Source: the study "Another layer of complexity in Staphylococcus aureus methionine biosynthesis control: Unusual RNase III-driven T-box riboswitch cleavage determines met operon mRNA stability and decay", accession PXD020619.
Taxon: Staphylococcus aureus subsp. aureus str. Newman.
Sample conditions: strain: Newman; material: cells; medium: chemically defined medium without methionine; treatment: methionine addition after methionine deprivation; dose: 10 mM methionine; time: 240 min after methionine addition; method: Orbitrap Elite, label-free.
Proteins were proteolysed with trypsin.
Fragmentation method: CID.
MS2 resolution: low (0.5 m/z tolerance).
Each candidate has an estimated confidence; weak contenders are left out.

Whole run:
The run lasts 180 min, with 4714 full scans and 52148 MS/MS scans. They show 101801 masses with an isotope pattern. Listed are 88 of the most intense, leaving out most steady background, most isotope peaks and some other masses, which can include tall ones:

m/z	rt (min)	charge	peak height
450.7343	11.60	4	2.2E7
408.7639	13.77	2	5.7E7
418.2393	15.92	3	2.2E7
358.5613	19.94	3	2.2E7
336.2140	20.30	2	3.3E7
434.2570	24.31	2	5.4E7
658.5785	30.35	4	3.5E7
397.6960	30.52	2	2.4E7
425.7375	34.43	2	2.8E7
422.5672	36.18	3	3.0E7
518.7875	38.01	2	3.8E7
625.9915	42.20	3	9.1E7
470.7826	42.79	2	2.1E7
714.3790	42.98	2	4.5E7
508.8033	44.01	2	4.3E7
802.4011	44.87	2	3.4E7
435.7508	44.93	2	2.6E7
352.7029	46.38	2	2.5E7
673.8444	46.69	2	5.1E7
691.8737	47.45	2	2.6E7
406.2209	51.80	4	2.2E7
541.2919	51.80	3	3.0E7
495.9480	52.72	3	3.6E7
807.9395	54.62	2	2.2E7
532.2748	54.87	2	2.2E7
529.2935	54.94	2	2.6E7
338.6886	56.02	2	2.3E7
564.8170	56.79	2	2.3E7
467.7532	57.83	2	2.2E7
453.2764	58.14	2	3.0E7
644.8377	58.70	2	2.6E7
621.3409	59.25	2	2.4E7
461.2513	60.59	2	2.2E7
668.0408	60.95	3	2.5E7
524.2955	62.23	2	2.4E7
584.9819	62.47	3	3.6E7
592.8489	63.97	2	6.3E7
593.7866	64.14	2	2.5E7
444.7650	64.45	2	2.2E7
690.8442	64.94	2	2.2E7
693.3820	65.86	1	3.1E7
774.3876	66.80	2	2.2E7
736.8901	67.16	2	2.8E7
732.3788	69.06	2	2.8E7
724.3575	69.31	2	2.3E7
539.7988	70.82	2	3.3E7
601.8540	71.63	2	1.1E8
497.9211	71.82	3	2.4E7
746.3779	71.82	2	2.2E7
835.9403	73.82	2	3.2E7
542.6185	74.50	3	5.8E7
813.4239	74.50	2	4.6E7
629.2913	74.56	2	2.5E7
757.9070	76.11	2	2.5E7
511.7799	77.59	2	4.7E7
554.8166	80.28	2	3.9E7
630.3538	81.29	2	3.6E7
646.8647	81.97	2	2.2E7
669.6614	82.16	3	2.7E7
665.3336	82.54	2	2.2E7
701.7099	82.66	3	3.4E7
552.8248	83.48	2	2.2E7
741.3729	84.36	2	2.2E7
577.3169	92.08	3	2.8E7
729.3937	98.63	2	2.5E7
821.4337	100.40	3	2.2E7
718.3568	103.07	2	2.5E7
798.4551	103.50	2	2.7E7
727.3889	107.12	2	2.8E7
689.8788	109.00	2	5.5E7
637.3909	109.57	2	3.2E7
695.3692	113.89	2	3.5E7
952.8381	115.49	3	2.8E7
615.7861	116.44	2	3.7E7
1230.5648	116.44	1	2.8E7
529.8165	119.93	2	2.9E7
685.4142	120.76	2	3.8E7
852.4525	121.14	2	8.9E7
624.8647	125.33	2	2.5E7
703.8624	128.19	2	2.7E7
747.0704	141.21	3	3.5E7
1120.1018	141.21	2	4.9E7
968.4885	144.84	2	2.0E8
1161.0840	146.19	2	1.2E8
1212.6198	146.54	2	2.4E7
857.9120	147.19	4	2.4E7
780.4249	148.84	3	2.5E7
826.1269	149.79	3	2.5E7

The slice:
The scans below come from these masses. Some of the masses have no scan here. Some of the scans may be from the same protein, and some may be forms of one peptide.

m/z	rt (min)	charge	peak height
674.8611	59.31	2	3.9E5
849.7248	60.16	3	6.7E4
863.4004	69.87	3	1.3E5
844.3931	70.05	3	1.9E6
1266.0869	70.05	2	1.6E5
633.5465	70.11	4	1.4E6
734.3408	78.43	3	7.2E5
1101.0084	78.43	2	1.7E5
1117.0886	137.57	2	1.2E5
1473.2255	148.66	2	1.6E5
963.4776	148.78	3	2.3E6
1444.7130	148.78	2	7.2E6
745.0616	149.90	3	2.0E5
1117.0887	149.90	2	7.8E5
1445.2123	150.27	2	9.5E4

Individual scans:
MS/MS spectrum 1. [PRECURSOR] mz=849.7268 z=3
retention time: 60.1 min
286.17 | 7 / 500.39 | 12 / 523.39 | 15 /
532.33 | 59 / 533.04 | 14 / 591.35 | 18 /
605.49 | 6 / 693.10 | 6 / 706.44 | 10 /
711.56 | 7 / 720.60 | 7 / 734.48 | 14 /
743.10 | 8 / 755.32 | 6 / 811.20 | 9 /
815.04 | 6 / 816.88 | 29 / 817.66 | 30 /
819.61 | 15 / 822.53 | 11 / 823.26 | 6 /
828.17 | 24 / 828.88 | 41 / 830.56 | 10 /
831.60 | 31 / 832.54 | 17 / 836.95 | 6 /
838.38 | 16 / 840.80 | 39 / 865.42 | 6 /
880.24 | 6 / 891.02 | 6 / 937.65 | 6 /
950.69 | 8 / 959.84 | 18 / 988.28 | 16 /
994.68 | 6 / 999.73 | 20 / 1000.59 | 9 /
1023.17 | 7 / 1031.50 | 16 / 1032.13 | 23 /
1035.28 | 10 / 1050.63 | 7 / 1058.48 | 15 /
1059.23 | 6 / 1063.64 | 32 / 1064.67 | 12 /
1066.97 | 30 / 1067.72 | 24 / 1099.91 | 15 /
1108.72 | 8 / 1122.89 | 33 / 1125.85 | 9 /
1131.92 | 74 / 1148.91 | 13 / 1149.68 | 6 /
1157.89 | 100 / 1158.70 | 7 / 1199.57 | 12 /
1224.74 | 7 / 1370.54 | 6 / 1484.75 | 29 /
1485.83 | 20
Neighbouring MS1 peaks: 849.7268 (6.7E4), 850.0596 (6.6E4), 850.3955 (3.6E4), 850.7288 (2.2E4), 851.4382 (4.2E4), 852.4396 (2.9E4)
Proposed peptides:
1. VWEASGHLNNFNDPM(ox)IDNKDSK (prob. 99%)
Source protein: Glycine--tRNA ligase (glyQS, A6QHA8)
Identified fragments: 286.17 = b2, 532.33 = y9++, 591.35 = y5, 706.44 = y6, 711.56 = y12-H2O++, 720.60 = y12++, 743.10 = b13++, 816.88 = y21+++, 819.61 = y7, 891.02 = y15++, 950.69 = y16-H2O++, 959.84 = y16++, 988.28 = y17++, 994.68 = b9, 1031.50 = y18++, 1063.64 = y9, 1064.67 = y9 isotope, 1066.97 = y19++, 1099.91 = b19++, 1108.72 = b10, 1131.92 = y20++, 1157.89 = b20++, 1224.74 = y21++, 1484.75 = b13, 1485.83 = b13 isotope

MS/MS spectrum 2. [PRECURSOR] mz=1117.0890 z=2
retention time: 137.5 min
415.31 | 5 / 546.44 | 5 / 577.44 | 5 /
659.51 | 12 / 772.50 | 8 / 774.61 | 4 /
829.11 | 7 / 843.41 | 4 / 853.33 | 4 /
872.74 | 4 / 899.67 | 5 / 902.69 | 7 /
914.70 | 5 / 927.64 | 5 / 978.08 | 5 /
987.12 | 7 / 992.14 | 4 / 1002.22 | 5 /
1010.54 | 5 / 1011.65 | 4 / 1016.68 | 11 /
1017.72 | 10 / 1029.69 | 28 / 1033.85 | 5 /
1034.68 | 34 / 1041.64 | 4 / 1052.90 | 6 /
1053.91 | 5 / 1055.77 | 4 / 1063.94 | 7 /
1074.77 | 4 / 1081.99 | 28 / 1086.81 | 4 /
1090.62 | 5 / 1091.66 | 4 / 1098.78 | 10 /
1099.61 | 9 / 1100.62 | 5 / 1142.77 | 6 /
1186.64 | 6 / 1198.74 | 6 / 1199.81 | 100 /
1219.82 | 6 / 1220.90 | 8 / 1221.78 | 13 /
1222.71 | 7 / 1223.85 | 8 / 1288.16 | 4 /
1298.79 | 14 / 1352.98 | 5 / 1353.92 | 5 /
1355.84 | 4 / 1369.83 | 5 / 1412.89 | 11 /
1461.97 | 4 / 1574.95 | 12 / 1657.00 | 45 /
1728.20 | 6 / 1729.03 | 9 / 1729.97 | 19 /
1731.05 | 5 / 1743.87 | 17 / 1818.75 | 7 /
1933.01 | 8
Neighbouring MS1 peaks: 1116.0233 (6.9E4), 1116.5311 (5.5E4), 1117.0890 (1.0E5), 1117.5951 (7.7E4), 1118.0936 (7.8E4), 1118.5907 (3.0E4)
Proposed peptides: unidentified

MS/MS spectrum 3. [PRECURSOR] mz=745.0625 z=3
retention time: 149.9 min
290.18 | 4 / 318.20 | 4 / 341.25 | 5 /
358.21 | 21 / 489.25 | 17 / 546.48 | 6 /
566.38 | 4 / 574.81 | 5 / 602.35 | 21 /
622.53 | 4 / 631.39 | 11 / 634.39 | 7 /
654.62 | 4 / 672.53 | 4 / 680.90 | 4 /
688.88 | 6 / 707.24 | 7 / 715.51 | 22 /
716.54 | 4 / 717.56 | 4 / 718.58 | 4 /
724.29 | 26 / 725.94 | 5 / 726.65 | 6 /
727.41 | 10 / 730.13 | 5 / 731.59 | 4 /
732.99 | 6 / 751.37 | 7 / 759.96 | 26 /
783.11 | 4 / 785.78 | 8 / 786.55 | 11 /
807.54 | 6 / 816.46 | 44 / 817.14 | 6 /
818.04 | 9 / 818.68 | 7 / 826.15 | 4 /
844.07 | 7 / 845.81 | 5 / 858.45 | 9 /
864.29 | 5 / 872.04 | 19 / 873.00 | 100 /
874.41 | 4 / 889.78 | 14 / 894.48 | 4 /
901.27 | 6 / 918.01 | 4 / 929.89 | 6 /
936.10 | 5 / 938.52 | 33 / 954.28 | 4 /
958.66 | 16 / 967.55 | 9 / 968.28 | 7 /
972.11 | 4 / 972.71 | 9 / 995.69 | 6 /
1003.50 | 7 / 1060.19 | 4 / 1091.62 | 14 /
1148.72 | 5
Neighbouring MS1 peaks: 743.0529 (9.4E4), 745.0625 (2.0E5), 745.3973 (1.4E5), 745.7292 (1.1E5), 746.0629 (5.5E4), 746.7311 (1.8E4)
Proposed peptides:
1. (cam)-FITQSPFNVGIDAAILMNPK (prob. 65%)
2. something else (prob. 35%)
Source protein: Glycine--tRNA ligase (glyQS, A6QHA8), if the peptide is right
Identified fragments: 290.18 = a2, 318.20 = b2, 341.25 = y3-NH3, 358.21 = y3, 489.25 = y4, 574.81 = b10++, 602.35 = y5, 631.39 = b11++, 634.39 = b5, 688.88 = b12++, 715.51 = y6, 716.54 = y6 isotope, 724.29 = b13++, 759.96 = b14++, 786.55 = y7, 816.46 = b15++, 844.07 = y16++, 873.00 = b16++, 938.52 = b17++, 958.66 = y18++, 972.71 = y9, 995.69 = b18++, 1091.62 = b9, 1148.72 = b10

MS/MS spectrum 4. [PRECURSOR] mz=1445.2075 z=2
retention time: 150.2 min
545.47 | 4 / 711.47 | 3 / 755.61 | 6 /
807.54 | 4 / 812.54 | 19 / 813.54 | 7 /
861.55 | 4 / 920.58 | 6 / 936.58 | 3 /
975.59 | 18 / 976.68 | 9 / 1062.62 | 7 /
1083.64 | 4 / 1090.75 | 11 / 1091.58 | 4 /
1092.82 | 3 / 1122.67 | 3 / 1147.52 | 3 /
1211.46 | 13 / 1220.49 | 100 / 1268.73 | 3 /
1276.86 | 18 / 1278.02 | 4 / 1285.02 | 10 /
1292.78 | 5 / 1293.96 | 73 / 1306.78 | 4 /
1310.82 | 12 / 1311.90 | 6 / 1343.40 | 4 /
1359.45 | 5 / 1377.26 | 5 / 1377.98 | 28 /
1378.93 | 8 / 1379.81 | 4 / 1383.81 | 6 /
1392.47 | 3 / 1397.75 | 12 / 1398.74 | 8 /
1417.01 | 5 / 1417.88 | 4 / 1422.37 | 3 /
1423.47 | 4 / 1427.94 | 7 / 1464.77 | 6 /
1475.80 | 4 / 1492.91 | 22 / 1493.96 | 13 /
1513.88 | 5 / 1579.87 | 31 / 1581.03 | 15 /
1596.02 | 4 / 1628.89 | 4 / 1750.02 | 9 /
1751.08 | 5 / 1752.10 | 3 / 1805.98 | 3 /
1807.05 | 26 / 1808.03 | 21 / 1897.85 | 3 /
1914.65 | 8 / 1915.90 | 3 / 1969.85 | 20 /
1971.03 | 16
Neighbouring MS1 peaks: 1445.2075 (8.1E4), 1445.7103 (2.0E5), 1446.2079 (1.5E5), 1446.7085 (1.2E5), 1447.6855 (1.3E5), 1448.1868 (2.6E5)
Proposed peptides:
1. GFVFPGSDIYGGLSN(deam)TWDYGPLGVELK (prob. 95%)
Source protein: Glycine--tRNA ligase (glyQS, A6QHA8)
Identified fragments: 545.47 = y5, 755.61 = y7, 807.54 = b8, 812.54 = y8, 813.54 = y8 isotope, 920.58 = b9, 975.59 = y9, 976.68 = y9 isotope, 1083.64 = b10, 1090.75 = y10, 1091.58 = y10 isotope, 1122.67 = b11-H2O, 1211.46 = y23-H2O++, 1220.49 = y23++, 1276.86 = y11, 1278.02 = y11 isotope, 1285.02 = y24-H2O++, 1292.78 = b13-H2O, 1293.96 = y24++, 1310.82 = b13, 1311.90 = b13 isotope, 1343.40 = y25++, 1377.98 = y12, 1378.93 = y12 isotope, 1397.75 = b14, 1398.74 = b14 isotope, 1417.01 = y26++, 1475.80 = y13-NH3, 1492.91 = y13, 1493.96 = y13 isotope, 1579.87 = y14, 1581.03 = y14 isotope, 1596.02 = b16-H2O, 1750.02 = y16, 1751.08 = y16 isotope, 1807.05 = y17, 1808.03 = y17 isotope, 1897.85 = b18-NH3, 1969.85 = y18, 1971.03 = y18 isotope

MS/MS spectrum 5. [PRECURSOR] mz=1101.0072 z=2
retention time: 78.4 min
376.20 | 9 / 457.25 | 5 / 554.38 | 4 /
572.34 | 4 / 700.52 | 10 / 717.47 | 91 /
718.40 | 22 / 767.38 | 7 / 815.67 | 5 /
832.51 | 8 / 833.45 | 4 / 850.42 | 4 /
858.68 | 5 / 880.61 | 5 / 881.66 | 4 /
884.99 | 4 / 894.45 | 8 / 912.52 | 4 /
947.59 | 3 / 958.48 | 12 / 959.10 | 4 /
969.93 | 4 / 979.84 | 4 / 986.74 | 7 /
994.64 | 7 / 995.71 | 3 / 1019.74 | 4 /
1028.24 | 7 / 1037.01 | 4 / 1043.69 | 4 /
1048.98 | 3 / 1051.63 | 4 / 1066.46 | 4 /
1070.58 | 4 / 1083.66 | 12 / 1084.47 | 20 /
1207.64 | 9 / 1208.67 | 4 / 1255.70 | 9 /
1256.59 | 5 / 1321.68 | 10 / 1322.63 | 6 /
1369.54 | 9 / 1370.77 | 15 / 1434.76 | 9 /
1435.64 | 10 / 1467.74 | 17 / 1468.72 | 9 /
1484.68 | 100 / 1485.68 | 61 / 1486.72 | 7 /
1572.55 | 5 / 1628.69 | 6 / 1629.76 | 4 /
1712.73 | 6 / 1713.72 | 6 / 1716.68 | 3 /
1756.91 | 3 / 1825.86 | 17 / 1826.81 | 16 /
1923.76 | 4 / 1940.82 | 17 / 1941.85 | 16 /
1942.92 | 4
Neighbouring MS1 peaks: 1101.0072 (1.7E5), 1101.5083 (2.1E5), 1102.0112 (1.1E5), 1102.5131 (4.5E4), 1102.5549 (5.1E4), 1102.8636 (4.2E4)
Compared with scan 1, this peptide measures about 346.16 Da lighter. The peaks in common include that scan's b9 and b13. Moved by the same mass, divided by the ion's charge: scan 1's y9 to 717.47 (y6 here), y18++ to 858.68 (y15++ here), y20++ to 958.48 (y17++ here), y21++ to 1051.63 (y18++ here).
Proposed peptides:
1. VWEASGHLNNFNDPMIDNK (prob. 99%)
Source protein: Glycine--tRNA ligase (glyQS, A6QHA8)
Identified fragments: 376.20 = y3, 717.47 = y6, 718.40 = y6 isotope, 767.38 = b7, 832.51 = y7, 833.45 = y7 isotope, 858.68 = y15++, 880.61 = b8, 884.99 = y16-H2O++, 958.48 = y17++, 994.64 = b9, 995.71 = b9 isotope, 1051.63 = y18++, 1207.64 = y10, 1208.67 = y10 isotope, 1255.70 = b11, 1256.59 = b11 isotope, 1321.68 = y11, 1322.63 = y11 isotope, 1369.54 = b12, 1434.76 = y12, 1435.64 = y12 isotope, 1467.74 = b13-NH3, 1468.72 = b13-NH3 isotope, 1484.68 = b13, 1485.68 = b13 isotope, 1628.69 = y14, 1629.76 = y14 isotope, 1712.73 = b15, 1713.72 = b15 isotope, 1825.86 = b16, 1826.81 = b16 isotope, 1940.82 = b17, 1941.85 = b17 isotope

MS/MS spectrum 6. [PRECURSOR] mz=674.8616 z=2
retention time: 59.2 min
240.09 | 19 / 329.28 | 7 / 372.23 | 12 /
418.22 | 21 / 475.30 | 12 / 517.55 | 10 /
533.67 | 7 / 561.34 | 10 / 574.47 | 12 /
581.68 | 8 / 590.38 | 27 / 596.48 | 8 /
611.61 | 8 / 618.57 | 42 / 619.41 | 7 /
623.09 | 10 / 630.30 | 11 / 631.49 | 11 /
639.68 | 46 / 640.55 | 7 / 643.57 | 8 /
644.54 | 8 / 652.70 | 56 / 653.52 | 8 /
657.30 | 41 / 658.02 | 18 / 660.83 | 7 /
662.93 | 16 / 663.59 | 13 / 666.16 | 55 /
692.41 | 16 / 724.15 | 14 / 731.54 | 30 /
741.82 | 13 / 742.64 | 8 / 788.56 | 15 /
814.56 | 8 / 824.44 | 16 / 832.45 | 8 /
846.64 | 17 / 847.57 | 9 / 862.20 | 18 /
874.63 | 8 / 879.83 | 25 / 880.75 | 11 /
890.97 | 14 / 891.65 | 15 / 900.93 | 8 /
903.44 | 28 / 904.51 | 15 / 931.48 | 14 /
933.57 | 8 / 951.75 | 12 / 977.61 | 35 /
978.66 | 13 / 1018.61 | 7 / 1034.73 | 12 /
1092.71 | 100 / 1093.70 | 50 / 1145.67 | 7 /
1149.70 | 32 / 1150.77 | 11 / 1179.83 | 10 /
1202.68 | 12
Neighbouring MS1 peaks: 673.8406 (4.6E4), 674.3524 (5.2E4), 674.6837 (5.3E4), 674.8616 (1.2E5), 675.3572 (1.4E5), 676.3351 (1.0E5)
Proposed peptides:
1. AK(cam)DMDTIVSLAK (prob. 45%)
2. (cam)-AKDMDTIVSLAK (prob. 25%)
3. something else (prob. 30%)
Too few site-determining ions to place the modification firmly.
Source protein: Glycine--tRNA ligase (glyQS, A6QHA8), if the peptide is right
Identified fragments, assuming the first: 240.09 = b2-NH3, 372.23 = b3, 418.22 = y4, 475.30 = a4, 517.55 = y5, 590.38 = a5, 618.57 = b5, 619.41 = b5 isotope, 639.68 = y11++, 666.16 = p-H2O++, 731.54 = y7, 814.56 = b7-H2O, 832.45 = b7, 846.64 = y8, 847.57 = y8 isotope, 931.48 = b8, 977.61 = y9, 978.66 = y9 isotope, 1018.61 = b9, 1092.71 = y10, 1093.70 = y10 isotope, 1202.68 = b11

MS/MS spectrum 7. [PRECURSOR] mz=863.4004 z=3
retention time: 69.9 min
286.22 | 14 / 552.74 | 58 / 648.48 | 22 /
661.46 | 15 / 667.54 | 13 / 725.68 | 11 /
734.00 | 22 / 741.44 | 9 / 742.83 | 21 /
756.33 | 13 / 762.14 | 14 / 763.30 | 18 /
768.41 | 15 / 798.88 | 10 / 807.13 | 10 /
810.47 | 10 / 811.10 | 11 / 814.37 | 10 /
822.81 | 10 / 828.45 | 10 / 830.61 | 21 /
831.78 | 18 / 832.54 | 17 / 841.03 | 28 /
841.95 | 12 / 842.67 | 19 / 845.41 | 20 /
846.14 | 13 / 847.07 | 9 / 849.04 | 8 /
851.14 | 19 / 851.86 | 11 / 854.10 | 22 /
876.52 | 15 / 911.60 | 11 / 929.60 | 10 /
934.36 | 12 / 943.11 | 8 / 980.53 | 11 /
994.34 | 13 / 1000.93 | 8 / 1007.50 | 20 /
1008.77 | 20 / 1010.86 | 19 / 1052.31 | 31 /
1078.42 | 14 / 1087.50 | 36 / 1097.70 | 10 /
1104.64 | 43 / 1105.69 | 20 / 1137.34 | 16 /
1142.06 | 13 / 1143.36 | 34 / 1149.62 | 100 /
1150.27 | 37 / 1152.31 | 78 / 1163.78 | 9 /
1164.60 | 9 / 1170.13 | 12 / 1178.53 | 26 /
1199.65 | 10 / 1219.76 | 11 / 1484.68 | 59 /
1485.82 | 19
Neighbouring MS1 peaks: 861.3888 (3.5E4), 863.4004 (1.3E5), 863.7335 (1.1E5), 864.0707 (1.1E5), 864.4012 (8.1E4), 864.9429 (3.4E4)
Proposed peptides:
1. VWEASGHLNNFNDPMIDNK(cam)DSK (prob. 30%)
2. VWEASGHLNNFNDPMIDNKDSK(cam) (prob. 20%)
3. VWEASGHLNNFNDPMIDNKD(cam)SK (prob. 15%)
4. something else (prob. 35%)
Too few site-determining ions to place the modification firmly.
Source protein: Glycine--tRNA ligase (glyQS, A6QHA8), if the peptide is right
Identified fragments, assuming the first: 286.22 = b2, 552.74 = y9++, 648.48 = y5, 667.54 = y11++, 725.68 = y19+++, 734.00 = b13-H2O++, 742.83 = b13++, 763.30 = y6, 830.61 = y21+++, 876.52 = y7, 911.60 = y15++, 994.34 = b9, 1007.50 = y8, 1008.77 = y17++, 1052.31 = y18++, 1087.50 = y19++, 1104.64 = y9, 1105.69 = y9 isotope, 1152.31 = y20++, 1219.76 = y10, 1484.68 = b13, 1485.82 = b13 isotope

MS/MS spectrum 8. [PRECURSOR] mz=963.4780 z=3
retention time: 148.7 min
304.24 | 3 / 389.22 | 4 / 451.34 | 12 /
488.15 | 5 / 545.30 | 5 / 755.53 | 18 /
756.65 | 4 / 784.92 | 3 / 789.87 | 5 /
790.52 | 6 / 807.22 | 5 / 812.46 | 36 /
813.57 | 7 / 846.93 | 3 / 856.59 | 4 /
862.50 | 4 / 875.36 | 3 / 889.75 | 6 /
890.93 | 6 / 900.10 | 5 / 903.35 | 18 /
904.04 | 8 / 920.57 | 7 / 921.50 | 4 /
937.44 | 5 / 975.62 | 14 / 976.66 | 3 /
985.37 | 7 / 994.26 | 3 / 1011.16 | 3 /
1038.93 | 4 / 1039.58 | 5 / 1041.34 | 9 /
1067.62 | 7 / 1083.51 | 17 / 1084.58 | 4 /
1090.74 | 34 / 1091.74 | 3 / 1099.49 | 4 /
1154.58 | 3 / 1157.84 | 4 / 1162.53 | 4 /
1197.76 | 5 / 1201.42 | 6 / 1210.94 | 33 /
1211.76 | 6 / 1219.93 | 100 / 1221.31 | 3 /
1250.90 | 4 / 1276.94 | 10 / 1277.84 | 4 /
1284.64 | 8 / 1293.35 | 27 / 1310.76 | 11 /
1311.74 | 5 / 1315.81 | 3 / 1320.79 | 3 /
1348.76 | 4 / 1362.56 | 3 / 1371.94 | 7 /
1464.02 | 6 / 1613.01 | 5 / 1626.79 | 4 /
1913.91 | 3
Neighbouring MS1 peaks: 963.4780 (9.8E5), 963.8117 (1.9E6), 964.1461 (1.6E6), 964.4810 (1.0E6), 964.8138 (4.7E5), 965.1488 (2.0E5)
Relative to scan 4, this peptide measures about 0.99 Da lighter. Recurring here: scan 4's b10, b13, y5, y7, y8, y9, y10 and y11.
Proposed peptides:
1. GFVFPGSDIYGGLSNTWDYGPLGVELK (prob. 99%)
Source protein: Glycine--tRNA ligase (glyQS, A6QHA8)
Identified fragments: 304.24 = b3, 389.22 = y3, 451.34 = b4, 545.30 = y5, 755.53 = y7, 807.22 = b16++, 812.46 = y8, 813.57 = y8 isotope, 900.10 = b17++, 903.35 = y17++, 920.57 = b9, 921.50 = b9 isotope, 975.62 = y9, 976.66 = y9 isotope, 985.37 = y18++, 1041.34 = y19++, 1067.62 = b20++, 1083.51 = b10, 1084.58 = b10 isotope, 1090.74 = y10, 1091.74 = y10 isotope, 1197.76 = b12, 1210.94 = y23-H2O++, 1219.93 = y23++, 1250.90 = b24++, 1276.94 = y11, 1277.84 = y11 isotope, 1293.35 = y24++, 1310.76 = b13, 1311.74 = b13 isotope, 1371.94 = b26++, 1613.01 = b16, 1913.91 = b18

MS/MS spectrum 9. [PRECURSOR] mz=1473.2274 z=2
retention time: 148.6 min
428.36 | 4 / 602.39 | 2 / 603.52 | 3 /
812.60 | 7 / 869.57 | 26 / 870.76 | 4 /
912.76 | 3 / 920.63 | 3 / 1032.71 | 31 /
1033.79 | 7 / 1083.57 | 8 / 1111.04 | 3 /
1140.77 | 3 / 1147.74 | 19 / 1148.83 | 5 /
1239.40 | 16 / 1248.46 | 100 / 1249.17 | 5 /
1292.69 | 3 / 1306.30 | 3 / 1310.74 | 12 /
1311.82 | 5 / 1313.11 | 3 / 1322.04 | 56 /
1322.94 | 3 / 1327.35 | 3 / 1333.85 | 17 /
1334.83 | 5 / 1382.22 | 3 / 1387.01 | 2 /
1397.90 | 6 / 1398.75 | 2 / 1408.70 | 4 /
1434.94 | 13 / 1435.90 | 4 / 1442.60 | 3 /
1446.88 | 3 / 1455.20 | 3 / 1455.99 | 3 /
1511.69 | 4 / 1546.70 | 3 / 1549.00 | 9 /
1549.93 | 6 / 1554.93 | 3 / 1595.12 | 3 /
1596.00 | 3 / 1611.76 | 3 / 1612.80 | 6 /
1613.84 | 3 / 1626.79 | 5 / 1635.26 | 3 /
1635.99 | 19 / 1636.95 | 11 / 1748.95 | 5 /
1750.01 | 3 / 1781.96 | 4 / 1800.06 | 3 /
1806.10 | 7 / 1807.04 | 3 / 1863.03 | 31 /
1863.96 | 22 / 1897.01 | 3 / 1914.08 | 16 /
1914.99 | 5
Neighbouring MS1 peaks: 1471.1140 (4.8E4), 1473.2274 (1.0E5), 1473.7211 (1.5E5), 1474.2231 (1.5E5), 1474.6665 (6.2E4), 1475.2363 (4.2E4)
Relative to scan 8, this peptide measures about 57.03 Da heavier. The peaks in common include that scan's b9, b10, b13, b16 and b18. Moved by the same mass: scan 8's y5 to 602.39, y7 to 812.60, y8 to 869.57, y9 to 1032.71, y10 to 1147.74.
Proposed peptides:
1. GFVFPGSDIYGGLSNTWDYGPLGVE(cam)LK (prob. 55%)
2. GFVFPGSDIYGGLSNTWDYGPLGVELK(cam) (prob. 15%)
3. something else (prob. 30%)
Too few site-determining ions to place the modification firmly.
Source protein: Glycine--tRNA ligase (glyQS, A6QHA8), if the peptide is right
Identified fragments, assuming the first: 428.36 = y3-H2O, 602.39 = y5, 812.60 = y7, 869.57 = y8, 870.76 = y8 isotope, 920.63 = b9, 1032.71 = y9, 1033.79 = y9 isotope, 1083.57 = b10, 1140.77 = b11, 1147.74 = y10, 1148.83 = y10 isotope, 1239.40 = y23-H2O++, 1248.46 = y23++, 1292.69 = b13-H2O, 1310.74 = b13, 1311.82 = b13 isotope, 1322.04 = y24++, 1333.85 = y11, 1334.83 = y11 isotope, 1397.90 = b14, 1398.75 = b14 isotope, 1434.94 = y12, 1435.90 = y12 isotope, 1511.69 = b15, 1549.00 = y13, 1549.93 = y13 isotope, 1612.80 = b16, 1613.84 = b16 isotope, 1635.99 = y14, 1636.95 = y14 isotope, 1748.95 = y15, 1750.01 = y15 isotope, 1781.96 = b17-NH3, 1806.10 = y16, 1807.04 = y16 isotope, 1863.03 = y17, 1863.96 = y17 isotope, 1897.01 = b18-NH3, 1914.08 = b18, 1914.99 = b18 isotope

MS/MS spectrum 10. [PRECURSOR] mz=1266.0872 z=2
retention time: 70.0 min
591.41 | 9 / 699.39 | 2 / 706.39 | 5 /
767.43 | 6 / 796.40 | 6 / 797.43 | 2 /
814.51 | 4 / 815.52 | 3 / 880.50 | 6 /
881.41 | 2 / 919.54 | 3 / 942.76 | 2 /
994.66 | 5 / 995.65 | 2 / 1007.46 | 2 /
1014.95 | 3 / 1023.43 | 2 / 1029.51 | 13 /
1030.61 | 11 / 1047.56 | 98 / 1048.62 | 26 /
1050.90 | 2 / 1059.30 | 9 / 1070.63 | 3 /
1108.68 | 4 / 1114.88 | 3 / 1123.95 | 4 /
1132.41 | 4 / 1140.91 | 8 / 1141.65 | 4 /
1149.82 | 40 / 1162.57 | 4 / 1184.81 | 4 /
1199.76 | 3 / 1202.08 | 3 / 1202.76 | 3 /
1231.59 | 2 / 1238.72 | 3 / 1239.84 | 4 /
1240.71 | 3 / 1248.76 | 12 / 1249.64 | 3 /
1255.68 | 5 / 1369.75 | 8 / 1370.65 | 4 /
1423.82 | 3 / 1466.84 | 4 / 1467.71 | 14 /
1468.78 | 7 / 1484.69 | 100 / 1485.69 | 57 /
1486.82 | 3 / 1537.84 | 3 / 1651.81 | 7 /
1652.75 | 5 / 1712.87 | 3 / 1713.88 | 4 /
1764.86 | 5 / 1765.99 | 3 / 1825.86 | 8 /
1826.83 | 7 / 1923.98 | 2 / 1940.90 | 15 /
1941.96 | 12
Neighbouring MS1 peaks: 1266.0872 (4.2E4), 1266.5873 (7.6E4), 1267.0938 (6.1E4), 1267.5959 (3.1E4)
Compared with scan 1, the neutral mass is about 16.00 Da lighter. Recurring here: that scan's b9, b10, b13, y5 and y6. Moved by the same mass, divided by the ion's charge: that scan's b20++ to 1149.82, y9 to 1047.56, y19++ to 1059.30.
Proposed peptides:
1. VWEASGHLNNFNDPMIDNKDSK (prob. 99%)
Source protein: Glycine--tRNA ligase (glyQS, A6QHA8)
Identified fragments: 591.41 = y5, 706.39 = y6, 767.43 = b7, 880.50 = b8, 881.41 = b8 isotope, 994.66 = b9, 995.65 = b9 isotope, 1029.51 = y9-H2O, 1047.56 = y9, 1048.62 = y9 isotope, 1059.30 = y19++, 1108.68 = b10, 1149.82 = b20++, 1162.57 = y10, 1238.72 = b11-NH3, 1255.68 = b11, 1369.75 = b12, 1370.65 = b12 isotope, 1423.82 = y12, 1466.84 = b13-H2O, 1467.71 = b13-NH3, 1468.78 = b13-NH3 isotope, 1484.69 = b13, 1485.69 = b13 isotope, 1537.84 = y13, 1651.81 = y14, 1652.75 = y14 isotope, 1712.87 = b15, 1713.88 = b15 isotope, 1764.86 = y15, 1765.99 = y15 isotope, 1825.86 = b16, 1826.83 = b16 isotope, 1923.98 = b17-NH3, 1940.90 = b17

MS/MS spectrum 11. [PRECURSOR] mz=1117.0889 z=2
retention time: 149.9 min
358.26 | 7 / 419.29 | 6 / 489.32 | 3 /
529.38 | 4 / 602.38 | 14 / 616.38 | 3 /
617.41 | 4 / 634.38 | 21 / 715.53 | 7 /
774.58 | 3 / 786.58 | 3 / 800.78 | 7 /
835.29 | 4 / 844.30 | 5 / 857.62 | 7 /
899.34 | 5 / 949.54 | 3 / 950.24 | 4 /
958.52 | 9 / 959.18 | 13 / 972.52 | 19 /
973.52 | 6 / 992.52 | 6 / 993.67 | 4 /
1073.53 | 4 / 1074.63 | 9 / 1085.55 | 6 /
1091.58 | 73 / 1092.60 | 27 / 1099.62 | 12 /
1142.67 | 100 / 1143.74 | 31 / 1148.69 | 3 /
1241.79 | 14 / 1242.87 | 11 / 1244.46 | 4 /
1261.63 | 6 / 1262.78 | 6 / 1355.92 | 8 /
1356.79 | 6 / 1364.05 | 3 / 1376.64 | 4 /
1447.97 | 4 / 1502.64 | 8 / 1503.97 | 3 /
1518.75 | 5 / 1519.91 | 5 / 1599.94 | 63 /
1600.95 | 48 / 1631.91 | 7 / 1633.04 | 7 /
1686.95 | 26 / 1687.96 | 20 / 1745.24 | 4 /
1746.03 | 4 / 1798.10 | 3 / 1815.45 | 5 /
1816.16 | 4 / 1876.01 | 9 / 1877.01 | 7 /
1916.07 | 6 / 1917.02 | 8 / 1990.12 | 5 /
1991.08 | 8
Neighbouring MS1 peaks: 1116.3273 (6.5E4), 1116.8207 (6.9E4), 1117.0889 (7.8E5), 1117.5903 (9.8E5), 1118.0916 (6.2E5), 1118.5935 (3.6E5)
Proposed peptides:
1. (cam)-FITQSPFNVGIDAAILMNPK (prob. 70%)
2. something else (prob. 30%)
Source protein: Glycine--tRNA ligase (glyQS, A6QHA8), if the peptide is right
Identified fragments: 358.26 = y3, 419.29 = b3, 489.32 = y4, 529.38 = b4-H2O, 602.38 = y5, 616.38 = b5-H2O, 617.41 = b5-NH3, 634.38 = b5, 715.53 = y6, 786.58 = y7, 857.62 = y8, 949.54 = y18-H2O++, 958.52 = y18++, 972.52 = y9, 973.52 = y9 isotope, 992.52 = b8, 993.67 = b8 isotope, 1073.53 = b9-H2O, 1074.63 = b9-NH3, 1085.55 = y10, 1091.58 = b9, 1092.60 = b9 isotope, 1142.67 = y11, 1143.74 = y11 isotope, 1148.69 = b10, 1241.79 = y12, 1242.87 = y12 isotope, 1261.63 = b11, 1262.78 = b11 isotope, 1355.92 = y13, 1356.79 = y13 isotope, 1376.64 = b12, 1518.75 = b14, 1519.91 = b14 isotope, 1599.94 = y15, 1600.95 = y15 isotope, 1631.91 = b15, 1633.04 = b15 isotope, 1686.95 = y16, 1687.96 = y16 isotope, 1798.10 = y17-NH3, 1876.01 = b17, 1877.01 = b17 isotope, 1916.07 = y18, 1917.02 = y18 isotope, 1990.12 = b18

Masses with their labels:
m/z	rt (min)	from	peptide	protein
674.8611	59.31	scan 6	AK(cam)DMDTIVSLAK (only a guess)	glyQS, if the peptide is right
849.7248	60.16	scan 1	VWEASGHLNNFNDPM(ox)IDNKDSK	glyQS
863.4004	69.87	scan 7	VWEASGHLNNFNDPMIDNK(cam)DSK (only a guess)	glyQS, if the peptide is right
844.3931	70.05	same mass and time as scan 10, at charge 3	VWEASGHLNNFNDPMIDNKDSK	glyQS
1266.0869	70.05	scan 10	VWEASGHLNNFNDPMIDNKDSK	glyQS
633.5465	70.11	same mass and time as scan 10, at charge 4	VWEASGHLNNFNDPMIDNKDSK	glyQS
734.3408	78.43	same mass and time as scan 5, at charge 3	VWEASGHLNNFNDPMIDNK	glyQS
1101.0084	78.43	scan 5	VWEASGHLNNFNDPMIDNK	glyQS
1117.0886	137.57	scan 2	no label	-
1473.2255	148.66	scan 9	GFVFPGSDIYGGLSNTWDYGPLGVE(cam)LK (uncertain)	glyQS, if the peptide is right
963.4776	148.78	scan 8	GFVFPGSDIYGGLSNTWDYGPLGVELK	glyQS
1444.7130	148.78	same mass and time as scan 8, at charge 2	GFVFPGSDIYGGLSNTWDYGPLGVELK	glyQS
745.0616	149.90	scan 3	(cam)-FITQSPFNVGIDAAILMNPK (uncertain)	glyQS, if the peptide is right
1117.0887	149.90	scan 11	(cam)-FITQSPFNVGIDAAILMNPK (uncertain)	glyQS, if the peptide is right
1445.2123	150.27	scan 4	GFVFPGSDIYGGLSN(deam)TWDYGPLGVELK	glyQS

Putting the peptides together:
- Scans 1, 4, 5, 8 and 10: 3 peptides of Glycine--tRNA ligase (glyQS, A6QHA8). These scans cover residues 16-42 and 73-94 of its 463 residues. Scans 3, 6, 7, 9 and 11 may belong here too.